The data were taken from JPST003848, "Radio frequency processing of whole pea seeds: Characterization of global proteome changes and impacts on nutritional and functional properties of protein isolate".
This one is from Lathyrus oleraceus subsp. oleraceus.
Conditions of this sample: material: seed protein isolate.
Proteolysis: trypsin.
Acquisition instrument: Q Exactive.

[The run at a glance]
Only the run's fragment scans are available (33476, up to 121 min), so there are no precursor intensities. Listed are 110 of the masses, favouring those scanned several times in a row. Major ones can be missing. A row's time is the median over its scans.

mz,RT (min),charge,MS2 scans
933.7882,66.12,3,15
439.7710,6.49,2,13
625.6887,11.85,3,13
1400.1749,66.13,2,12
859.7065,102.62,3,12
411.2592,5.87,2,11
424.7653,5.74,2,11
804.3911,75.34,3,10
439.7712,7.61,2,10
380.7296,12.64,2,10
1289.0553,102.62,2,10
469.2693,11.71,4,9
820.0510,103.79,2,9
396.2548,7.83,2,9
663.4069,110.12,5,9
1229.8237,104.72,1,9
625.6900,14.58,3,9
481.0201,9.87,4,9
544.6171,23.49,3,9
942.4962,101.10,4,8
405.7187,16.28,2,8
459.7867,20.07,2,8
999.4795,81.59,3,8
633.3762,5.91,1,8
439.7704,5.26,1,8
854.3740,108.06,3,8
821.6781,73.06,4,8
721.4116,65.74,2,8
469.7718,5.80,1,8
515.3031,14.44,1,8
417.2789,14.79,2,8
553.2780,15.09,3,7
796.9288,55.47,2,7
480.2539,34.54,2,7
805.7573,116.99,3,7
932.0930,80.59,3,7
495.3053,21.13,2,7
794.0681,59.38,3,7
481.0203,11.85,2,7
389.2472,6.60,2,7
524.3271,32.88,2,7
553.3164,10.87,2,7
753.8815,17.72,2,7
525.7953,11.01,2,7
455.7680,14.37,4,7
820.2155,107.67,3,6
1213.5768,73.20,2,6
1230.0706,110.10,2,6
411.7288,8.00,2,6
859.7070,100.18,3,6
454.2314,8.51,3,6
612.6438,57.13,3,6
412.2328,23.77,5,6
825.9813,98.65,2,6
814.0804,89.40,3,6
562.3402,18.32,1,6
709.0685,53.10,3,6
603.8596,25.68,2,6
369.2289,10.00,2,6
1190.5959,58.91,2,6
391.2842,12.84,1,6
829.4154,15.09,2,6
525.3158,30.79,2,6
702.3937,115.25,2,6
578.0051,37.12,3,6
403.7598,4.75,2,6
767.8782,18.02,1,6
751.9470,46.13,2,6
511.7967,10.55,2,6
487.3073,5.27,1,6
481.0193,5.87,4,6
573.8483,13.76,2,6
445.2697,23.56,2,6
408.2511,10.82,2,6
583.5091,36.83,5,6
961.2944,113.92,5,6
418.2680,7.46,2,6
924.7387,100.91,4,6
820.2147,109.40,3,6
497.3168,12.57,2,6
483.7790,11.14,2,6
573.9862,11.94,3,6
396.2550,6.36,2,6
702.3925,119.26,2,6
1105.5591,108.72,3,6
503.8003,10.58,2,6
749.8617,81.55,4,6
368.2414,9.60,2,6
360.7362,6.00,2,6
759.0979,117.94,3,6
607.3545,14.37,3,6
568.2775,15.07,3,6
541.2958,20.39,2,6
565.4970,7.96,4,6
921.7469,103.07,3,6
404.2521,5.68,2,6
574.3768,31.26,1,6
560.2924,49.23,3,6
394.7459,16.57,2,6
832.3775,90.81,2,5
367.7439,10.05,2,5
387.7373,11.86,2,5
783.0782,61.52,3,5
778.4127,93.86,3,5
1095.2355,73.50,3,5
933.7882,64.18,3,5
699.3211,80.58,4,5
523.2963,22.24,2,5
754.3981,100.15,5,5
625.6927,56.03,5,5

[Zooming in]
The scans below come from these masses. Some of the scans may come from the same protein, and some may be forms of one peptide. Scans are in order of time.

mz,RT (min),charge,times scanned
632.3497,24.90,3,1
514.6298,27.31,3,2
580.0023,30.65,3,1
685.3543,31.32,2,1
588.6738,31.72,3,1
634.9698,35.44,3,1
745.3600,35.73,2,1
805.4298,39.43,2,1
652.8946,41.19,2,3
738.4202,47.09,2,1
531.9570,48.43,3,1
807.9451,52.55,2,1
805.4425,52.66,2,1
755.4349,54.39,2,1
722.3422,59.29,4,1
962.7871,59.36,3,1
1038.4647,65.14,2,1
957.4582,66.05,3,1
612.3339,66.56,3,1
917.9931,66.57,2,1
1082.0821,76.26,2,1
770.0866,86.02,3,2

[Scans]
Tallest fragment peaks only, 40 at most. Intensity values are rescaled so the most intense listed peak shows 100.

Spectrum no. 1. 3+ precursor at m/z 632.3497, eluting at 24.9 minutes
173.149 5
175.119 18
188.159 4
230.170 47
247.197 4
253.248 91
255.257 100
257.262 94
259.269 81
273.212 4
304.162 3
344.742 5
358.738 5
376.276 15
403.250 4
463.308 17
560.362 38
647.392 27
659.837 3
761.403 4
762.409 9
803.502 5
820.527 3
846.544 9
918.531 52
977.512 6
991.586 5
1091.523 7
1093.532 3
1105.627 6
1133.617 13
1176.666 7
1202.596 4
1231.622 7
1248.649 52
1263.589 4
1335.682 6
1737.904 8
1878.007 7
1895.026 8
Fragment matches: y1 +K[+229.1629] (376.276), y2 +S (463.308), y3 +P (560.362), y4 +S (647.392), y7 +TND (977.512), b2++ +[+229.1629]-K[+229.1629]E (358.738), b3 +S (803.502), b4 +D (918.531), b6 +TN (1133.617), b7 +D (1248.649), b8 +S (1335.682), b7-NH3 (1231.622), a6 (1105.627), precursor (1895.026), intact tag (230.170)
Candidates:
  [+229.1629]-K[+229.1629]ESDTNDSPSK[+229.1629] (firm, 99%)
Source protein: Uncharacterized protein (KIW84_045845, A0A9D4XJL4)

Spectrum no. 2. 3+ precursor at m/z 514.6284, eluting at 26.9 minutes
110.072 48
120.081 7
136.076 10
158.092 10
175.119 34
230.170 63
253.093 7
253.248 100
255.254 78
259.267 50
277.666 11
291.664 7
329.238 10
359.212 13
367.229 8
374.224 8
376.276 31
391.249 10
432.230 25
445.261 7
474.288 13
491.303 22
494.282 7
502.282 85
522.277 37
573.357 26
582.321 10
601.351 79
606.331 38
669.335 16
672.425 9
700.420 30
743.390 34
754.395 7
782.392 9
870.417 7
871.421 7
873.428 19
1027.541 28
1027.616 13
Fragment matches: y1 +K[+229.1629] (376.276), y2 +D (491.303), y3 +D (606.331), y4 +H (743.390), b2 +[+229.1629]-GS (374.224), b3 +Q (502.282), b4 +V (601.351), b5 +V (700.420), a3 (474.288), a4 (573.357), a5 (672.425), immonium H (110.072), intact tag (230.170)
Candidates:
  [+229.1629]-GSQVVVHDDK[+229.1629] (firm, 99%)
Source protein: Cytochrome P450 (KIW84_011361, A0A9D5BEQ9)

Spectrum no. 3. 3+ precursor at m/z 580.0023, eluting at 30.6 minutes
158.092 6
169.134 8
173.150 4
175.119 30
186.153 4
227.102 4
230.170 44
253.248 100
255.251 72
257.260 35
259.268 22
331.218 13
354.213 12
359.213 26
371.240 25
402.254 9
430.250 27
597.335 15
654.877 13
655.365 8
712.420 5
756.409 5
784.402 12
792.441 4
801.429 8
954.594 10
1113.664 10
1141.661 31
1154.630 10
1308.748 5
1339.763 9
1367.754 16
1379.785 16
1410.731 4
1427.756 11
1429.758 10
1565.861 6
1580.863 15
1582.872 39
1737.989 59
Fragment matches: y1 +R (175.119), y3 +PV (371.240), y5 +PE (597.335), y6 +K[+229.1629] (954.594), y10 (1308.748), y10++ (654.877), y11 +A (1379.785), b1 +[+229.1629]-E (359.213), b2 +A (430.250), b5 +PAG (655.365), b6 +E (784.402), b7 +K[+229.1629] (1141.661), b9 +PE (1367.754), y1-NH3 (158.092), y3-NH3 (354.213), a1 (331.218), a2 (402.254), a6 (756.409), a7 (1113.664), a9 (1339.763), precursor (1737.989), PAGEK[+229.1629] internal (712.420), intact tag (230.170)
Candidates:
  [+229.1629]-EAPAGEK[+229.1629]PEPVR (firm, 99%)
Source protein: 40S ribosomal protein S15-4 (KIW84_061584, A0A9D4W5F4)

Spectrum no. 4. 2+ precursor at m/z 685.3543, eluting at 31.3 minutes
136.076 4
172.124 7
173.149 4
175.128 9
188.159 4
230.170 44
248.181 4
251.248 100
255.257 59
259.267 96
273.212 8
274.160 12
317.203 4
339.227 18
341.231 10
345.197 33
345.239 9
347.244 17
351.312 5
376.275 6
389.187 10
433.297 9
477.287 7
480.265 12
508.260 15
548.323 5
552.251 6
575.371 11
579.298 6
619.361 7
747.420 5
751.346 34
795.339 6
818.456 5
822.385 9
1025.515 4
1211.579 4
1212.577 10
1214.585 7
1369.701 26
Fragment matches: none
Candidates: not identified

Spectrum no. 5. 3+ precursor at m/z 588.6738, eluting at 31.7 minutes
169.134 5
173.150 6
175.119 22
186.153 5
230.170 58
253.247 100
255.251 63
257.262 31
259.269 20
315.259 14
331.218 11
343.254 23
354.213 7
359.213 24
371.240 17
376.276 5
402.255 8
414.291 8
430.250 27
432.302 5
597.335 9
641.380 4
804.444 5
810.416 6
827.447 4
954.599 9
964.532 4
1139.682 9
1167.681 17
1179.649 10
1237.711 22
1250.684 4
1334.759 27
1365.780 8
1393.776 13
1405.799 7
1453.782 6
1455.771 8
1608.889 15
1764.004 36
Fragment matches: y1 +R (175.119), y3 +PV (371.240), y5 +PE (597.335), y6 +K[+229.1629] (954.599), y9 +PGE (1237.711), y10 +P (1334.759), y11 +A (1405.799), b1 +[+229.1629]-E (359.213), b2 +A (430.250), b6 (810.416), b7 +K[+229.1629] (1167.681), b9 +PE (1393.776), y3-NH3 (354.213), a1 (331.218), a2 (402.255), a7 (1139.682), a9 (1365.780), precursor (1764.004), PGEK[+229.1629] internal (641.380), intact tag (230.170)
Candidates:
  [+229.1629]-EAPPGEK[+229.1629]PEPVR (firm, 99%)
Source protein: a variant or close relative of 40S ribosomal protein S15-4 (KIW84_061584, A0A9D4W5F4)

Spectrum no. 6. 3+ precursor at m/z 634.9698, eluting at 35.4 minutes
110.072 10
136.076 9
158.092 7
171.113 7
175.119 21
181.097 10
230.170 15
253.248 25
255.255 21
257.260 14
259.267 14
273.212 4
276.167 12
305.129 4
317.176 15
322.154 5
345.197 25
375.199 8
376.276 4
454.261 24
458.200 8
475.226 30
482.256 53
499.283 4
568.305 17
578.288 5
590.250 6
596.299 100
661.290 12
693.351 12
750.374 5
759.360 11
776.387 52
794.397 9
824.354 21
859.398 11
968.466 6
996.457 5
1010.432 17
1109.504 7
Fragment matches: y1 +R (175.119), y3++ +GE (181.097), y4 +N (475.226), y5 +D (590.250), y6 +A (661.290), y7 +Y (824.354), y8 +W (1010.432), y9 +V (1109.504), b1 +[+229.1629]-D (345.197), b2 +H (482.256), b3 +N (596.299), b4 +P (693.351), b5 +T (794.397), y1-NH3 (158.092), y4-NH3 (458.200), b3-H2O (578.288), b5-H2O (776.387), a2 (454.261), a3 (568.305), immonium H (110.072), immonium Y (136.076), intact tag (230.170)
Candidates:
  [+229.1629]-DHNPTVWYADNGER (firm, 99%)
Source protein: Eukaryotic translation initiation factor 3 subunit I (KIW84_011394, A0A9D5GUM0)

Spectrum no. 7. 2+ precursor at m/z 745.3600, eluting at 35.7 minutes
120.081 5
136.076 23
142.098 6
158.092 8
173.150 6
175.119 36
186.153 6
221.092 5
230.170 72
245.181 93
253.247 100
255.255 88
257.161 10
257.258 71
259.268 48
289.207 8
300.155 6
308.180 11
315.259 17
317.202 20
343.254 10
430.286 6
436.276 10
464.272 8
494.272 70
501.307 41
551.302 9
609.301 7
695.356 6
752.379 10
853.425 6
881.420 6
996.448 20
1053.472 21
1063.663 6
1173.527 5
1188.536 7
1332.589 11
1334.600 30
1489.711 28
Fragment matches: y1 +R (175.119), y4 +GYV (494.272), y5 +D (609.301), y11 (1173.527), b1 +[+229.1629]-S (317.202), b2 +F (464.272), b3 +S (551.302), b5 +SG (695.356), b6 +G (752.379), b7 +E (881.420), b8 +D (996.448), b9 +G (1053.472), y1-NH3 (158.092), y2-NH3 (257.161), a1 (289.207), a2 (436.276), a7 (853.425), precursor (1489.711), immonium F (120.081), immonium Y (136.076), intact tag (230.170)
Candidates:
  [+229.1629]-SFSSGGEDGYVR (firm, 99%)
Source protein: Eukaryotic translation initiation factor 3 subunit I (KIW84_011394, A0A9D5GUM0)

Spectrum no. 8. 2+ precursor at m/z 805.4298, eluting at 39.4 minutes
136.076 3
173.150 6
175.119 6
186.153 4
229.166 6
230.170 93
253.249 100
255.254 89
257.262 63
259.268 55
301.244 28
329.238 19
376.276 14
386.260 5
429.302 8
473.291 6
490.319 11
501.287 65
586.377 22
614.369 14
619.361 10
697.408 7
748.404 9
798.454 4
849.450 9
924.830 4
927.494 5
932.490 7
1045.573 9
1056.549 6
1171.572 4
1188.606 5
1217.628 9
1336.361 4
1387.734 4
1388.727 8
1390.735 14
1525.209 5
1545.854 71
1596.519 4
Fragment matches: y1 +K[+229.1629] (376.276), y2 +N (490.319), y3 +E (619.361), y4 +E (748.404), y5 +T (849.450), b1 +[+229.1629]-V (329.238), b2 +G (386.260), b3 +D (501.287), b4 +I (614.369), y6-CH4SO (932.490), y7-CH4SO (1045.573), y9-CH4SO (1217.628), b5-CH4SO (697.408), b6-CH4SO (798.454), b7-CH4SO (927.494), a1 (301.244), a3 (473.291), a4 (586.377), intact tag (230.170)
Candidates:
  [+229.1629]-VGDIM[+15.9949]TEENK[+229.1629] (firm, 99%)
Source protein: CBS domain-containing protein cbsx3 (KIW84_021576, A0A9D5B9J6)

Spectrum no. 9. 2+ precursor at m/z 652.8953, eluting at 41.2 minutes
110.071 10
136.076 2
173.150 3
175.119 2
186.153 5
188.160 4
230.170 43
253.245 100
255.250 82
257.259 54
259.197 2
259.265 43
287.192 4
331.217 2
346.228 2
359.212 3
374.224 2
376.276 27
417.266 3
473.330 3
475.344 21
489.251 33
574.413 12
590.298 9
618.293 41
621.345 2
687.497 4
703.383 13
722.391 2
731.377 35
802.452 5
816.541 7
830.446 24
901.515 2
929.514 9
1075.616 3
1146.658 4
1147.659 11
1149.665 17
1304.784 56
Fragment matches: y1 +K[+229.1629] (376.276), y2 +V (475.344), y3 +V (574.413), y4 +I (687.497), y5 +E (816.541), b1 +[+229.1629]-G (287.192), b2 +S (374.224), b3 +D (489.251), b4 +E (618.293), b5 +I (731.377), b6 +V (830.446), b7 +V (929.514), a1 (259.197), a2 (346.228), a4 (590.298), a5 (703.383), a6 (802.452), a7 (901.515), precursor (1304.784), intact tag (230.170)
Candidates:
  [+229.1629]-GSDEIVVK[+229.1629] (firm, 99%)
Source protein: DNA/RNA-binding protein Alba-like domain-containing protein (KIW84_052054, A0A9D5AGX4)

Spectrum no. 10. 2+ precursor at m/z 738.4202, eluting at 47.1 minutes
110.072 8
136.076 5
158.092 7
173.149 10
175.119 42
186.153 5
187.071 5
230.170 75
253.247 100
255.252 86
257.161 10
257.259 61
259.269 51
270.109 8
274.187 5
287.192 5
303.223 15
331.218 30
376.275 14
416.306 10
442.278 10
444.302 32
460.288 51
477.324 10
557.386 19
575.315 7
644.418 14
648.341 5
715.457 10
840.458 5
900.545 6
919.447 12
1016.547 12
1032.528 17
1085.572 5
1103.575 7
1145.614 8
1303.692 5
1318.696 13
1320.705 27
Fragment matches: y1 +R (175.119), y2 +V (274.187), y4 +SV (460.288), y5 +D (575.315), y9 (919.447), y10 +I (1032.528), y11 +I (1145.614), b1 +[+229.1629]-T (331.218), b2 +I (444.302), b3 +I (557.386), b4 +S (644.418), b5 +A (715.457), b8 +GED (1016.547), b9 +S (1103.575), y1-NH3 (158.092), y2-NH3 (257.161), y4-H2O (442.278), b9-H2O (1085.572), a1 (303.223), a2 (416.306), intact tag (230.170)
Candidates:
  [+229.1629]-TIISAGEDSVVR (firm, 99%)
Source protein: Eukaryotic translation initiation factor 3 subunit I (KIW84_011394, A0A9D5GUM0)

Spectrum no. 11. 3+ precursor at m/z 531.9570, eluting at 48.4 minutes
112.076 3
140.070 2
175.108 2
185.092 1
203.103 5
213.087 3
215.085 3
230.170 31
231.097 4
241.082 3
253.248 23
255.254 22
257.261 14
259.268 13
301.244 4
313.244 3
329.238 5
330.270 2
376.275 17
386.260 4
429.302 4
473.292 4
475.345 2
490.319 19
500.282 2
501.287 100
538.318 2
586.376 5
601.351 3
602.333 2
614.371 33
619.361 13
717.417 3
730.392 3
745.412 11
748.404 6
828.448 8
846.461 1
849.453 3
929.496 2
Relative to scan 8, the neutral mass is about 16.00 Da lighter. Shared peaks include scan 8's b2, b3, b4, y1, y2, y3, y4 and y5.
Fragment matches: y1 +K[+229.1629] (376.275), y2 +N (490.319), y3 +E (619.361), y4 +E (748.404), y5 +T (849.453), b1 +[+229.1629]-V (329.238), b2 +G (386.260), b3 +D (501.287), b4 +I (614.371), b5 +M (745.412), b6 +T (846.461), y3-H2O (601.351), y3-NH3 (602.333), y4-H2O (730.392), b6-H2O (828.448), a1 (301.244), a3 (473.292), a4 (586.376), a5 (717.417), TE-CO internal (203.103), TE-H2O internal (213.087), TE internal (231.097), intact tag (230.170)
Candidates:
  [+229.1629]-VGDIMTEENK[+229.1629] (firm, 99%)
Source protein: CBS domain-containing protein cbsx3 (KIW84_021576, A0A9D5B9J6)

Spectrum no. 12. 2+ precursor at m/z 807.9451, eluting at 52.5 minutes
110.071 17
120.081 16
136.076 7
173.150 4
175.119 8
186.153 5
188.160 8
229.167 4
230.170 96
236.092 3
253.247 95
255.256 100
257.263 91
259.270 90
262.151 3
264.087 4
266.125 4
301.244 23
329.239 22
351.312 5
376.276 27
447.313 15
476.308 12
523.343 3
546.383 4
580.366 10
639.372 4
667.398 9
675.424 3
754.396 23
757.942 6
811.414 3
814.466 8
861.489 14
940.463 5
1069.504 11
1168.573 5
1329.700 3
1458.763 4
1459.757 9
Fragment matches: y1 +K[+229.1629] (376.276), y2 +A (447.313), y3 +V (546.383), y4 +E (675.424), y6 +GE (861.489), b1 +[+229.1629]-V (329.239), b2 +F (476.308), b3 +Y (639.372), b4 +D (754.396), b5 +G (811.414), b6 +E (940.463), b7 +E (1069.504), b8 +V (1168.573), a1 (301.244), immonium F (120.081), immonium Y (136.076), intact tag (230.170)
Candidates:
  [+229.1629]-VFYDGEEVAK[+229.1629] (firm, 99%)
Source protein: Protein disulfide-isomerase 5-1 (KIW84_057671, A0A9D4X2U9)

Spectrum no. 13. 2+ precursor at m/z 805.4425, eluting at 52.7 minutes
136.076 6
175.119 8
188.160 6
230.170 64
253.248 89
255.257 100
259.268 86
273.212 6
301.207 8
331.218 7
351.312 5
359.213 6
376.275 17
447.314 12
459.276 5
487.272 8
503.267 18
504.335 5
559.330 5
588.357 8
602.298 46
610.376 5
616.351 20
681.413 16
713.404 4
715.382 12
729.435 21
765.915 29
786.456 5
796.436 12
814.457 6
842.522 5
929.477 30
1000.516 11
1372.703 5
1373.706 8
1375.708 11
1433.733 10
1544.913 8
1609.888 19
Fragment matches: y1 +K[+229.1629] (376.275), y2 +A (447.314), y3 +Y (610.376), y4 +A (681.413), y5 +D (796.436), b1 +[+229.1629]-A (301.207), b3 +GE (487.272), b4 +D (602.298), b5 +L (715.382), b6 +V (814.457), b7 +D (929.477), b8 +A (1000.516), a1 (273.212), a3 (459.276), a6 (786.456), precursor (1609.888), immonium Y (136.076), intact tag (230.170)
Candidates:
  [+229.1629]-AGEDLVDAYAK[+229.1629] (good, 90%)
Source protein: Serine protease eda2 (KIW84_042964, A0A9D4XE43)

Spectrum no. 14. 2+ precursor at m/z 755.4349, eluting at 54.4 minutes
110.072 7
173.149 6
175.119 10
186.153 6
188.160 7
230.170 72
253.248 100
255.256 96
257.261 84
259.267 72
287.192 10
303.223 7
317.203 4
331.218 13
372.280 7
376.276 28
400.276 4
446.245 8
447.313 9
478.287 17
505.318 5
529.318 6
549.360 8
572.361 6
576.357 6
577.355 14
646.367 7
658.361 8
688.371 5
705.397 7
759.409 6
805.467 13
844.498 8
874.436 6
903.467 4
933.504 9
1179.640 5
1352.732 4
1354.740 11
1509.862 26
Fragment matches: y1 +K[+229.1629] (376.276), y2 +E (505.318), y3 +A (576.357), y4 +E (705.397), y6 +LD (933.504), y8 +FV (1179.640), b1 +[+229.1629]-T (331.218), b2 +F (478.287), b3 +V (577.355), b5 +LD (805.467), y4-NH3 (688.371), a1 (303.223), a3 (549.360), precursor (1509.862), intact tag (230.170)
Candidates:
  [+229.1629]-TFVLDEAEK[+229.1629] (firm, 99%)
Source protein: Protein disulfide-isomerase 5-1 (KIW84_057671, A0A9D4X2U9)

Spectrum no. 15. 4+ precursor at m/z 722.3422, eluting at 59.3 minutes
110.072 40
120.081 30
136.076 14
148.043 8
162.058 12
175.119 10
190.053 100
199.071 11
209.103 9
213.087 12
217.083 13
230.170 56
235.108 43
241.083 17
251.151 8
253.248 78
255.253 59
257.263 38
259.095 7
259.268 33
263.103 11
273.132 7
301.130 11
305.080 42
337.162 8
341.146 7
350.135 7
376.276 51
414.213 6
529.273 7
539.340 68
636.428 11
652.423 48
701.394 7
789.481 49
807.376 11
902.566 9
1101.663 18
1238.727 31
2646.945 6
Fragment matches: y1 +K[+229.1629] (376.276), y2 +Y (539.340), y3 +L (652.423), y4 +H (789.481), y5 +I (902.566), y7 +AQ (1101.663), y8 +H (1238.727), y9++ +Y (701.394), b1 +[+42.0106]-M[+15.9949] (190.053), b2 +D (305.080), b2-CH4SO (241.083), a1 (162.058), SE-H2O internal (199.071), HA internal (209.103), SE internal (217.083), FS internal (235.108), IH internal (251.151), DF internal (263.103), YH-CO internal (273.132), YH internal (301.130), HAQ internal (337.162), DFS internal (350.135), LYH internal (414.213), immonium H (110.072), immonium F (120.081), immonium Y (136.076), intact tag (230.170)
Candidates:
  [+42.0106]-M[+15.9949]DFSTNGSEESELYHAQIHLYK[+229.1629] (good, 90%)
Source protein: (+)-6a-hydroxymaackiain 3-O-methyltransferase 1 (HMM1, O24305) (or a close relative)

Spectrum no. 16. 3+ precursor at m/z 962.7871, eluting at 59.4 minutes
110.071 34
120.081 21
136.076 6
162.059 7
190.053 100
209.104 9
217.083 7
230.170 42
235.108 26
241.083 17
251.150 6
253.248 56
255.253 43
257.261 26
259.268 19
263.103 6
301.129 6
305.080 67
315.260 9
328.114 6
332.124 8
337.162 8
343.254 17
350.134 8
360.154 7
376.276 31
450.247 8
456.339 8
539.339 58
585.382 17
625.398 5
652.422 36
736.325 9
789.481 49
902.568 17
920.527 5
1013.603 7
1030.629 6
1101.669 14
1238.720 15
The same neutral mass as scan 15, in a different charge state and at about the same time. Shared peaks include scan 15's b2, y1, y2, y3, y4, y5, y7 and y8.
Fragment matches: y1 +K[+229.1629] (376.276), y2 +Y (539.339), y3 +L (652.422), y4 +H (789.481), y5 +I (902.568), y6 +Q (1030.629), y7 +A (1101.669), y8 +H (1238.720), b1 +[+42.0106]-M[+15.9949] (190.053), b2 +D (305.080), y6-NH3 (1013.603), b2-CH4SO (241.083), a1 (162.059), HA internal (209.104), SE internal (217.083), FS internal (235.108), IH internal (251.150), DF internal (263.103), YH internal (301.129), DFS-H2O internal (332.124), HAQ internal (337.162), DFS internal (350.134), STNG internal (360.154), HAQI internal (450.247), immonium H (110.071), immonium F (120.081), immonium Y (136.076), intact tag (230.170)
Candidates:
  [+42.0106]-M[+15.9949]DFSTNGSEESELYHAQIHLYK[+229.1629] (good, 90%)
Source protein: (+)-6a-hydroxymaackiain 3-O-methyltransferase 1 (HMM1, O24305) (or a close relative)

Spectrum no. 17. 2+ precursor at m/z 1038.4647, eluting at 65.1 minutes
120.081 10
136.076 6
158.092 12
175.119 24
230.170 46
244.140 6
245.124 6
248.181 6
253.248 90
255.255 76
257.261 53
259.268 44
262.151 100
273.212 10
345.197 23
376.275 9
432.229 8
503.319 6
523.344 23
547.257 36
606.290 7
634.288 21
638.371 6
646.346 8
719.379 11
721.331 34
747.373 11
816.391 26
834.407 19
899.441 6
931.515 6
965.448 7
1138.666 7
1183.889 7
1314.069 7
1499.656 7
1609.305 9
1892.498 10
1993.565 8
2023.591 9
Fragment matches: y1 +R (175.119), y2 +S (262.151), y7 (721.331), b1 +[+229.1629]-D (345.197), b2 +S (432.229), b3 +D (547.257), b4 +S (634.288), b5 +L (747.373), b6 +S (834.407), b7 +M (965.448), y1-NH3 (158.092), y2-H2O (244.140), y2-NH3 (245.124), b6-H2O (816.391), a4 (606.290), a5 (719.379), immonium F (120.081), intact tag (230.170)
Candidates:
  [+229.1629]-DSDSLSMFQDAMAADSR (firm, 99%)
Source protein: (+)-6a-hydroxymaackiain 3-O-methyltransferase 1 (HMM1, O24305)

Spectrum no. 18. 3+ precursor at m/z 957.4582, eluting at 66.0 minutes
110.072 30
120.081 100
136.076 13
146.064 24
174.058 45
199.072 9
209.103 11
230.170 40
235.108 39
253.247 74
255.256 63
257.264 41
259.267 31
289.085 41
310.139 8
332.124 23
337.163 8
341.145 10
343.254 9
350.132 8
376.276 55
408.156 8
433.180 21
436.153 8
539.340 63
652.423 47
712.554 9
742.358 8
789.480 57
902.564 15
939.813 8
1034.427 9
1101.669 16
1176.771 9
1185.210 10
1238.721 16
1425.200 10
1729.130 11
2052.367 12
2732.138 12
Compared with scan 16, this peptide measures about 15.99 Da lighter. Shared peaks include that scan's y1, y2, y3, y4, y5, y7 and y8. Shifted by that mass: that scan's b2 to 289.085.
Fragment matches: y1 +K[+229.1629] (376.276), y2 +Y (539.340), y3 +L (652.423), y4 +H (789.480), y5 +I (902.564), y7 +AQ (1101.669), y8 +H (1238.721), b1 +[+42.0106]-M (174.058), b2 +D (289.085), b3 +F (436.153), a1 (146.064), a3 (408.156), HA internal (209.103), FS internal (235.108), DFS-H2O internal (332.124), HAQ internal (337.163), DFS internal (350.132), immonium H (110.072), immonium F (120.081), immonium Y (136.076), intact tag (230.170)
Candidates:
  [+42.0106]-MDFSTNGSEESELYHAQIHLYK[+229.1629] (good, 90%)
Source protein: (+)-6a-hydroxymaackiain 3-O-methyltransferase 1 (HMM1, O24305) (or a close relative)

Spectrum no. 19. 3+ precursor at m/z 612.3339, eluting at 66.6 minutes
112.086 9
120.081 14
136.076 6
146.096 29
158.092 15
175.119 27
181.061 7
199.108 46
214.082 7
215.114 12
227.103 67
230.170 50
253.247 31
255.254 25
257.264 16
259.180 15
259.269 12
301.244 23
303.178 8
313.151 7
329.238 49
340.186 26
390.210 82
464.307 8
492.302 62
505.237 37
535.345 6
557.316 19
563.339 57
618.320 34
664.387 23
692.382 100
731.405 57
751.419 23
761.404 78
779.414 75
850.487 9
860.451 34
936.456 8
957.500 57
Fragment matches: y1 +R (175.119), y3 +AG (303.178), y4 +S (390.210), y5 +D (505.237), y6 +L (618.320), y7 +L (731.405), y8 +E (860.451), y9 +P (957.500), b1 +[+229.1629]-V (329.238), b2 +Y (492.302), b3 +A (563.339), b4 +E (692.382), b5 +S (779.414), y1-NH3 (158.092), y2-NH3 (215.114), b5-H2O (761.404), a1 (301.244), a2 (464.307), a3 (535.345), a4 (664.387), a5 (751.419), PE-CO internal (199.108), PE internal (227.103), PEL internal (340.186), immonium R-NH3 (112.086), immonium Y (136.076), intact tag (230.170)
Candidates:
  [+229.1629]-VYAESVPELLDSAGR (good, 90%)
Source protein: Leucine aminopeptidase (KIW84_066456, A0A9D4WFU1)

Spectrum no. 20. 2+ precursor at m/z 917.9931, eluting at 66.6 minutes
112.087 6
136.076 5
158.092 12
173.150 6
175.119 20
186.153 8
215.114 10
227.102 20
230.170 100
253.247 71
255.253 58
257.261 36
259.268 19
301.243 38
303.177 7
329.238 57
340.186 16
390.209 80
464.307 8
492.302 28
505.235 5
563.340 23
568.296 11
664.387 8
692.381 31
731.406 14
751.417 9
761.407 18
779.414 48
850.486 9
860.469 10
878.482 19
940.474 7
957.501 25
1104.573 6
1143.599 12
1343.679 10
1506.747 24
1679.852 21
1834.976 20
The same neutral mass as scan 19, at another charge and at about the same time. Shared peaks include that scan's b4, b5, y1, y3, y4, y5, y7 and y9.
Fragment matches: y1 +R (175.119), y3 +AG (303.177), y4 +S (390.209), y5 +D (505.235), y7 +LL (731.406), y9 +PE (957.501), y11 +SV (1143.599), y13 +AE (1343.679), y14 +Y (1506.747), b1 +[+229.1629]-V (329.238), b2 +Y (492.302), b3 +A (563.340), b4 +E (692.381), b5 +S (779.414), b6 +V (878.482), b8 +PE (1104.573), y1-NH3 (158.092), y2-NH3 (215.114), y9-NH3 (940.474), b5-H2O (761.407), b6-H2O (860.469), a1 (301.243), a2 (464.307), a4 (664.387), a5 (751.417), a6 (850.486), precursor (1834.976), PE internal (227.102), PEL internal (340.186), PELLD internal (568.296), immonium R-NH3 (112.087), immonium Y (136.076), intact tag (230.170)
Candidates:
  [+229.1629]-VYAESVPELLDSAGR (firm, 99%)
Source protein: Leucine aminopeptidase (KIW84_066456, A0A9D4WFU1)

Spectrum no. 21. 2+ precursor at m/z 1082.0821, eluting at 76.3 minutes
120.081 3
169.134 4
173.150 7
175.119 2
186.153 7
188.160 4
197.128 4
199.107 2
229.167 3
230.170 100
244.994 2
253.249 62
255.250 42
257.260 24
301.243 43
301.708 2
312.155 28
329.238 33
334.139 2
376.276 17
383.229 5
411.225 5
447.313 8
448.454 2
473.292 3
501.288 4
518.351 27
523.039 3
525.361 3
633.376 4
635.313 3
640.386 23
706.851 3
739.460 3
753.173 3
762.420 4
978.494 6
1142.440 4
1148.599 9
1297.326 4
Fragment matches: y1 +K[+229.1629] (376.276), y2 +A (447.313), y3 +A (518.351), y4 +D (633.376), y5 +E (762.420), y7 +TD (978.494), y9 +GI (1148.599), b1 +[+229.1629]-V (329.238), b3 +PV (525.361), b4 +D (640.386), b5 +V (739.460), a1 (301.243), PVD internal (312.155), FEG internal (334.139), PVDV internal (411.225), immonium F (120.081), intact tag (230.170)
Candidates:
  [+229.1629]-VPVDVFEGITDEDAAK[+229.1629] (firm, 99%)
Source protein: Succinate--CoA ligase [ADP-forming] subunit beta, mitochondrial (KIW84_061735, A0A9D4W4K5)

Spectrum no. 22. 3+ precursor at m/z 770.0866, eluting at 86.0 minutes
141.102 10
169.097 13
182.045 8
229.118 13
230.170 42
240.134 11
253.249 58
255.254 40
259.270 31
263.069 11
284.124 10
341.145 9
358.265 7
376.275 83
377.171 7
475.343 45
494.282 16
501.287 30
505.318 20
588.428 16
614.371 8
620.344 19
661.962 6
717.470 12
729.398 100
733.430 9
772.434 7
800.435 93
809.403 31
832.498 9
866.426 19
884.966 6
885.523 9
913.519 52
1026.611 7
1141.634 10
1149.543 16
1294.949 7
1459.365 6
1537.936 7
Fragment matches: y1 +K[+229.1629] (376.275), y2 +V (475.343), y3 +L (588.428), y4 +E (717.470), y5 +D (832.498), b3 +[+229.1629]-GVD (501.287), b4 +L (614.371), b5 +D (729.398), b6 +A (800.435), b7 +L (913.519), b8 +L (1026.611), b9 +D (1141.634), a2 (358.265), a7 (885.523), DL internal (229.118), DM[+15.9949] internal (263.069), intact tag (230.170)
Candidates:
  [+229.1629]-GVDLDALLDM[+15.9949]STDELVK[+229.1629] (firm, 99%)
Source protein: 40S ribosomal protein S15-4 (KIW84_061584, A0A9D4W5F4)

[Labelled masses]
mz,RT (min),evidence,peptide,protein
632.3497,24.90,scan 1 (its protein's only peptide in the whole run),[+229.1629]-K[+229.1629]ESDTNDSPSK[+229.1629],Uncharacterized protein (A0A9D4XJL4) (rests on one peptide)
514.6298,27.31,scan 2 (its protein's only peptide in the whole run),[+229.1629]-GSQVVVHDDK[+229.1629],Cytochrome P450 (A0A9D5BEQ9) (rests on one peptide)
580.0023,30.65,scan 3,[+229.1629]-EAPAGEK[+229.1629]PEPVR,40S ribosomal protein S15-4 (A0A9D4W5F4)
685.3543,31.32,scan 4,unknown,-
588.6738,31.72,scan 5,[+229.1629]-EAPPGEK[+229.1629]PEPVR,a variant or close relative of 40S ribosomal protein S15-4 (A0A9D4W5F4)
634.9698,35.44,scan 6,[+229.1629]-DHNPTVWYADNGER,Eukaryotic translation initiation factor 3 subunit I (A0A9D5GUM0)
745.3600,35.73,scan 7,[+229.1629]-SFSSGGEDGYVR,Eukaryotic translation initiation factor 3 subunit I (A0A9D5GUM0)
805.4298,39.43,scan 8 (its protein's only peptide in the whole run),[+229.1629]-VGDIM[+15.9949]TEENK[+229.1629],CBS domain-containing protein cbsx3 (A0A9D5B9J6) (rests on one peptide)
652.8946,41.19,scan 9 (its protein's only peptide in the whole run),[+229.1629]-GSDEIVVK[+229.1629],DNA/RNA-binding protein Alba-like domain-containing protein (A0A9D5AGX4) (rests on one peptide)
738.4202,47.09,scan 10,[+229.1629]-TIISAGEDSVVR,Eukaryotic translation initiation factor 3 subunit I (A0A9D5GUM0)
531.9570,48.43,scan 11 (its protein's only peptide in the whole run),[+229.1629]-VGDIMTEENK[+229.1629],CBS domain-containing protein cbsx3 (A0A9D5B9J6) (rests on one peptide)
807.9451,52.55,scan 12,[+229.1629]-VFYDGEEVAK[+229.1629],Protein disulfide-isomerase 5-1 (A0A9D4X2U9)
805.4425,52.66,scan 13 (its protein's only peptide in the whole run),[+229.1629]-AGEDLVDAYAK[+229.1629],Serine protease eda2 (A0A9D4XE43) (rests on one peptide)
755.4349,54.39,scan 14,[+229.1629]-TFVLDEAEK[+229.1629],Protein disulfide-isomerase 5-1 (A0A9D4X2U9)
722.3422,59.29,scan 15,[+42.0106]-M[+15.9949]DFSTNGSEESELYHAQIHLYK[+229.1629],HMM1 (or a close relative)
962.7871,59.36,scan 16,[+42.0106]-M[+15.9949]DFSTNGSEESELYHAQIHLYK[+229.1629],HMM1 (or a close relative)
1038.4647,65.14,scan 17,[+229.1629]-DSDSLSMFQDAMAADSR,HMM1
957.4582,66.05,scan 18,[+42.0106]-MDFSTNGSEESELYHAQIHLYK[+229.1629],HMM1 (or a close relative)
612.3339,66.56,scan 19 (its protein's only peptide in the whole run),[+229.1629]-VYAESVPELLDSAGR,Leucine aminopeptidase (A0A9D4WFU1) (rests on one peptide)
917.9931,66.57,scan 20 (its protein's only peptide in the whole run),[+229.1629]-VYAESVPELLDSAGR,Leucine aminopeptidase (A0A9D4WFU1) (rests on one peptide)
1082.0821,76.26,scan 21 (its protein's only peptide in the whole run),[+229.1629]-VPVDVFEGITDEDAAK[+229.1629],"Succinate--CoA ligase [ADP-forming] subunit beta, mitochondrial (A0A9D4W4K5) (rests on one peptide)"
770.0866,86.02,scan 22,[+229.1629]-GVDLDALLDM[+15.9949]STDELVK[+229.1629],40S ribosomal protein S15-4 (A0A9D4W5F4)

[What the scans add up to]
- Scans 3, 5 and 22: 3 peptides of 40S ribosomal protein S15-4 (KIW84_061584, A0A9D4W5F4) or of its close relatives.
- Scans 6, 7 and 10: 3 peptides of Eukaryotic translation initiation factor 3 subunit I (KIW84_011394, A0A9D5GUM0). These scans cover residues 31-44, 160-171 and 302-313 of its 326 residues.
- Scans 12 and 14: 2 peptides of Protein disulfide-isomerase 5-1 (KIW84_057671, A0A9D4X2U9). These scans cover residues 120-129 and 141-149 of its 162 residues.
- Scans 15, 16, 17 and 18: 2 peptides of (+)-6a-hydroxymaackiain 3-O-methyltransferase 1 (HMM1, O24305). These scans cover residues 1-22 and 164-180 of its 360 residues. 1 of the peptides could also come from a close relative.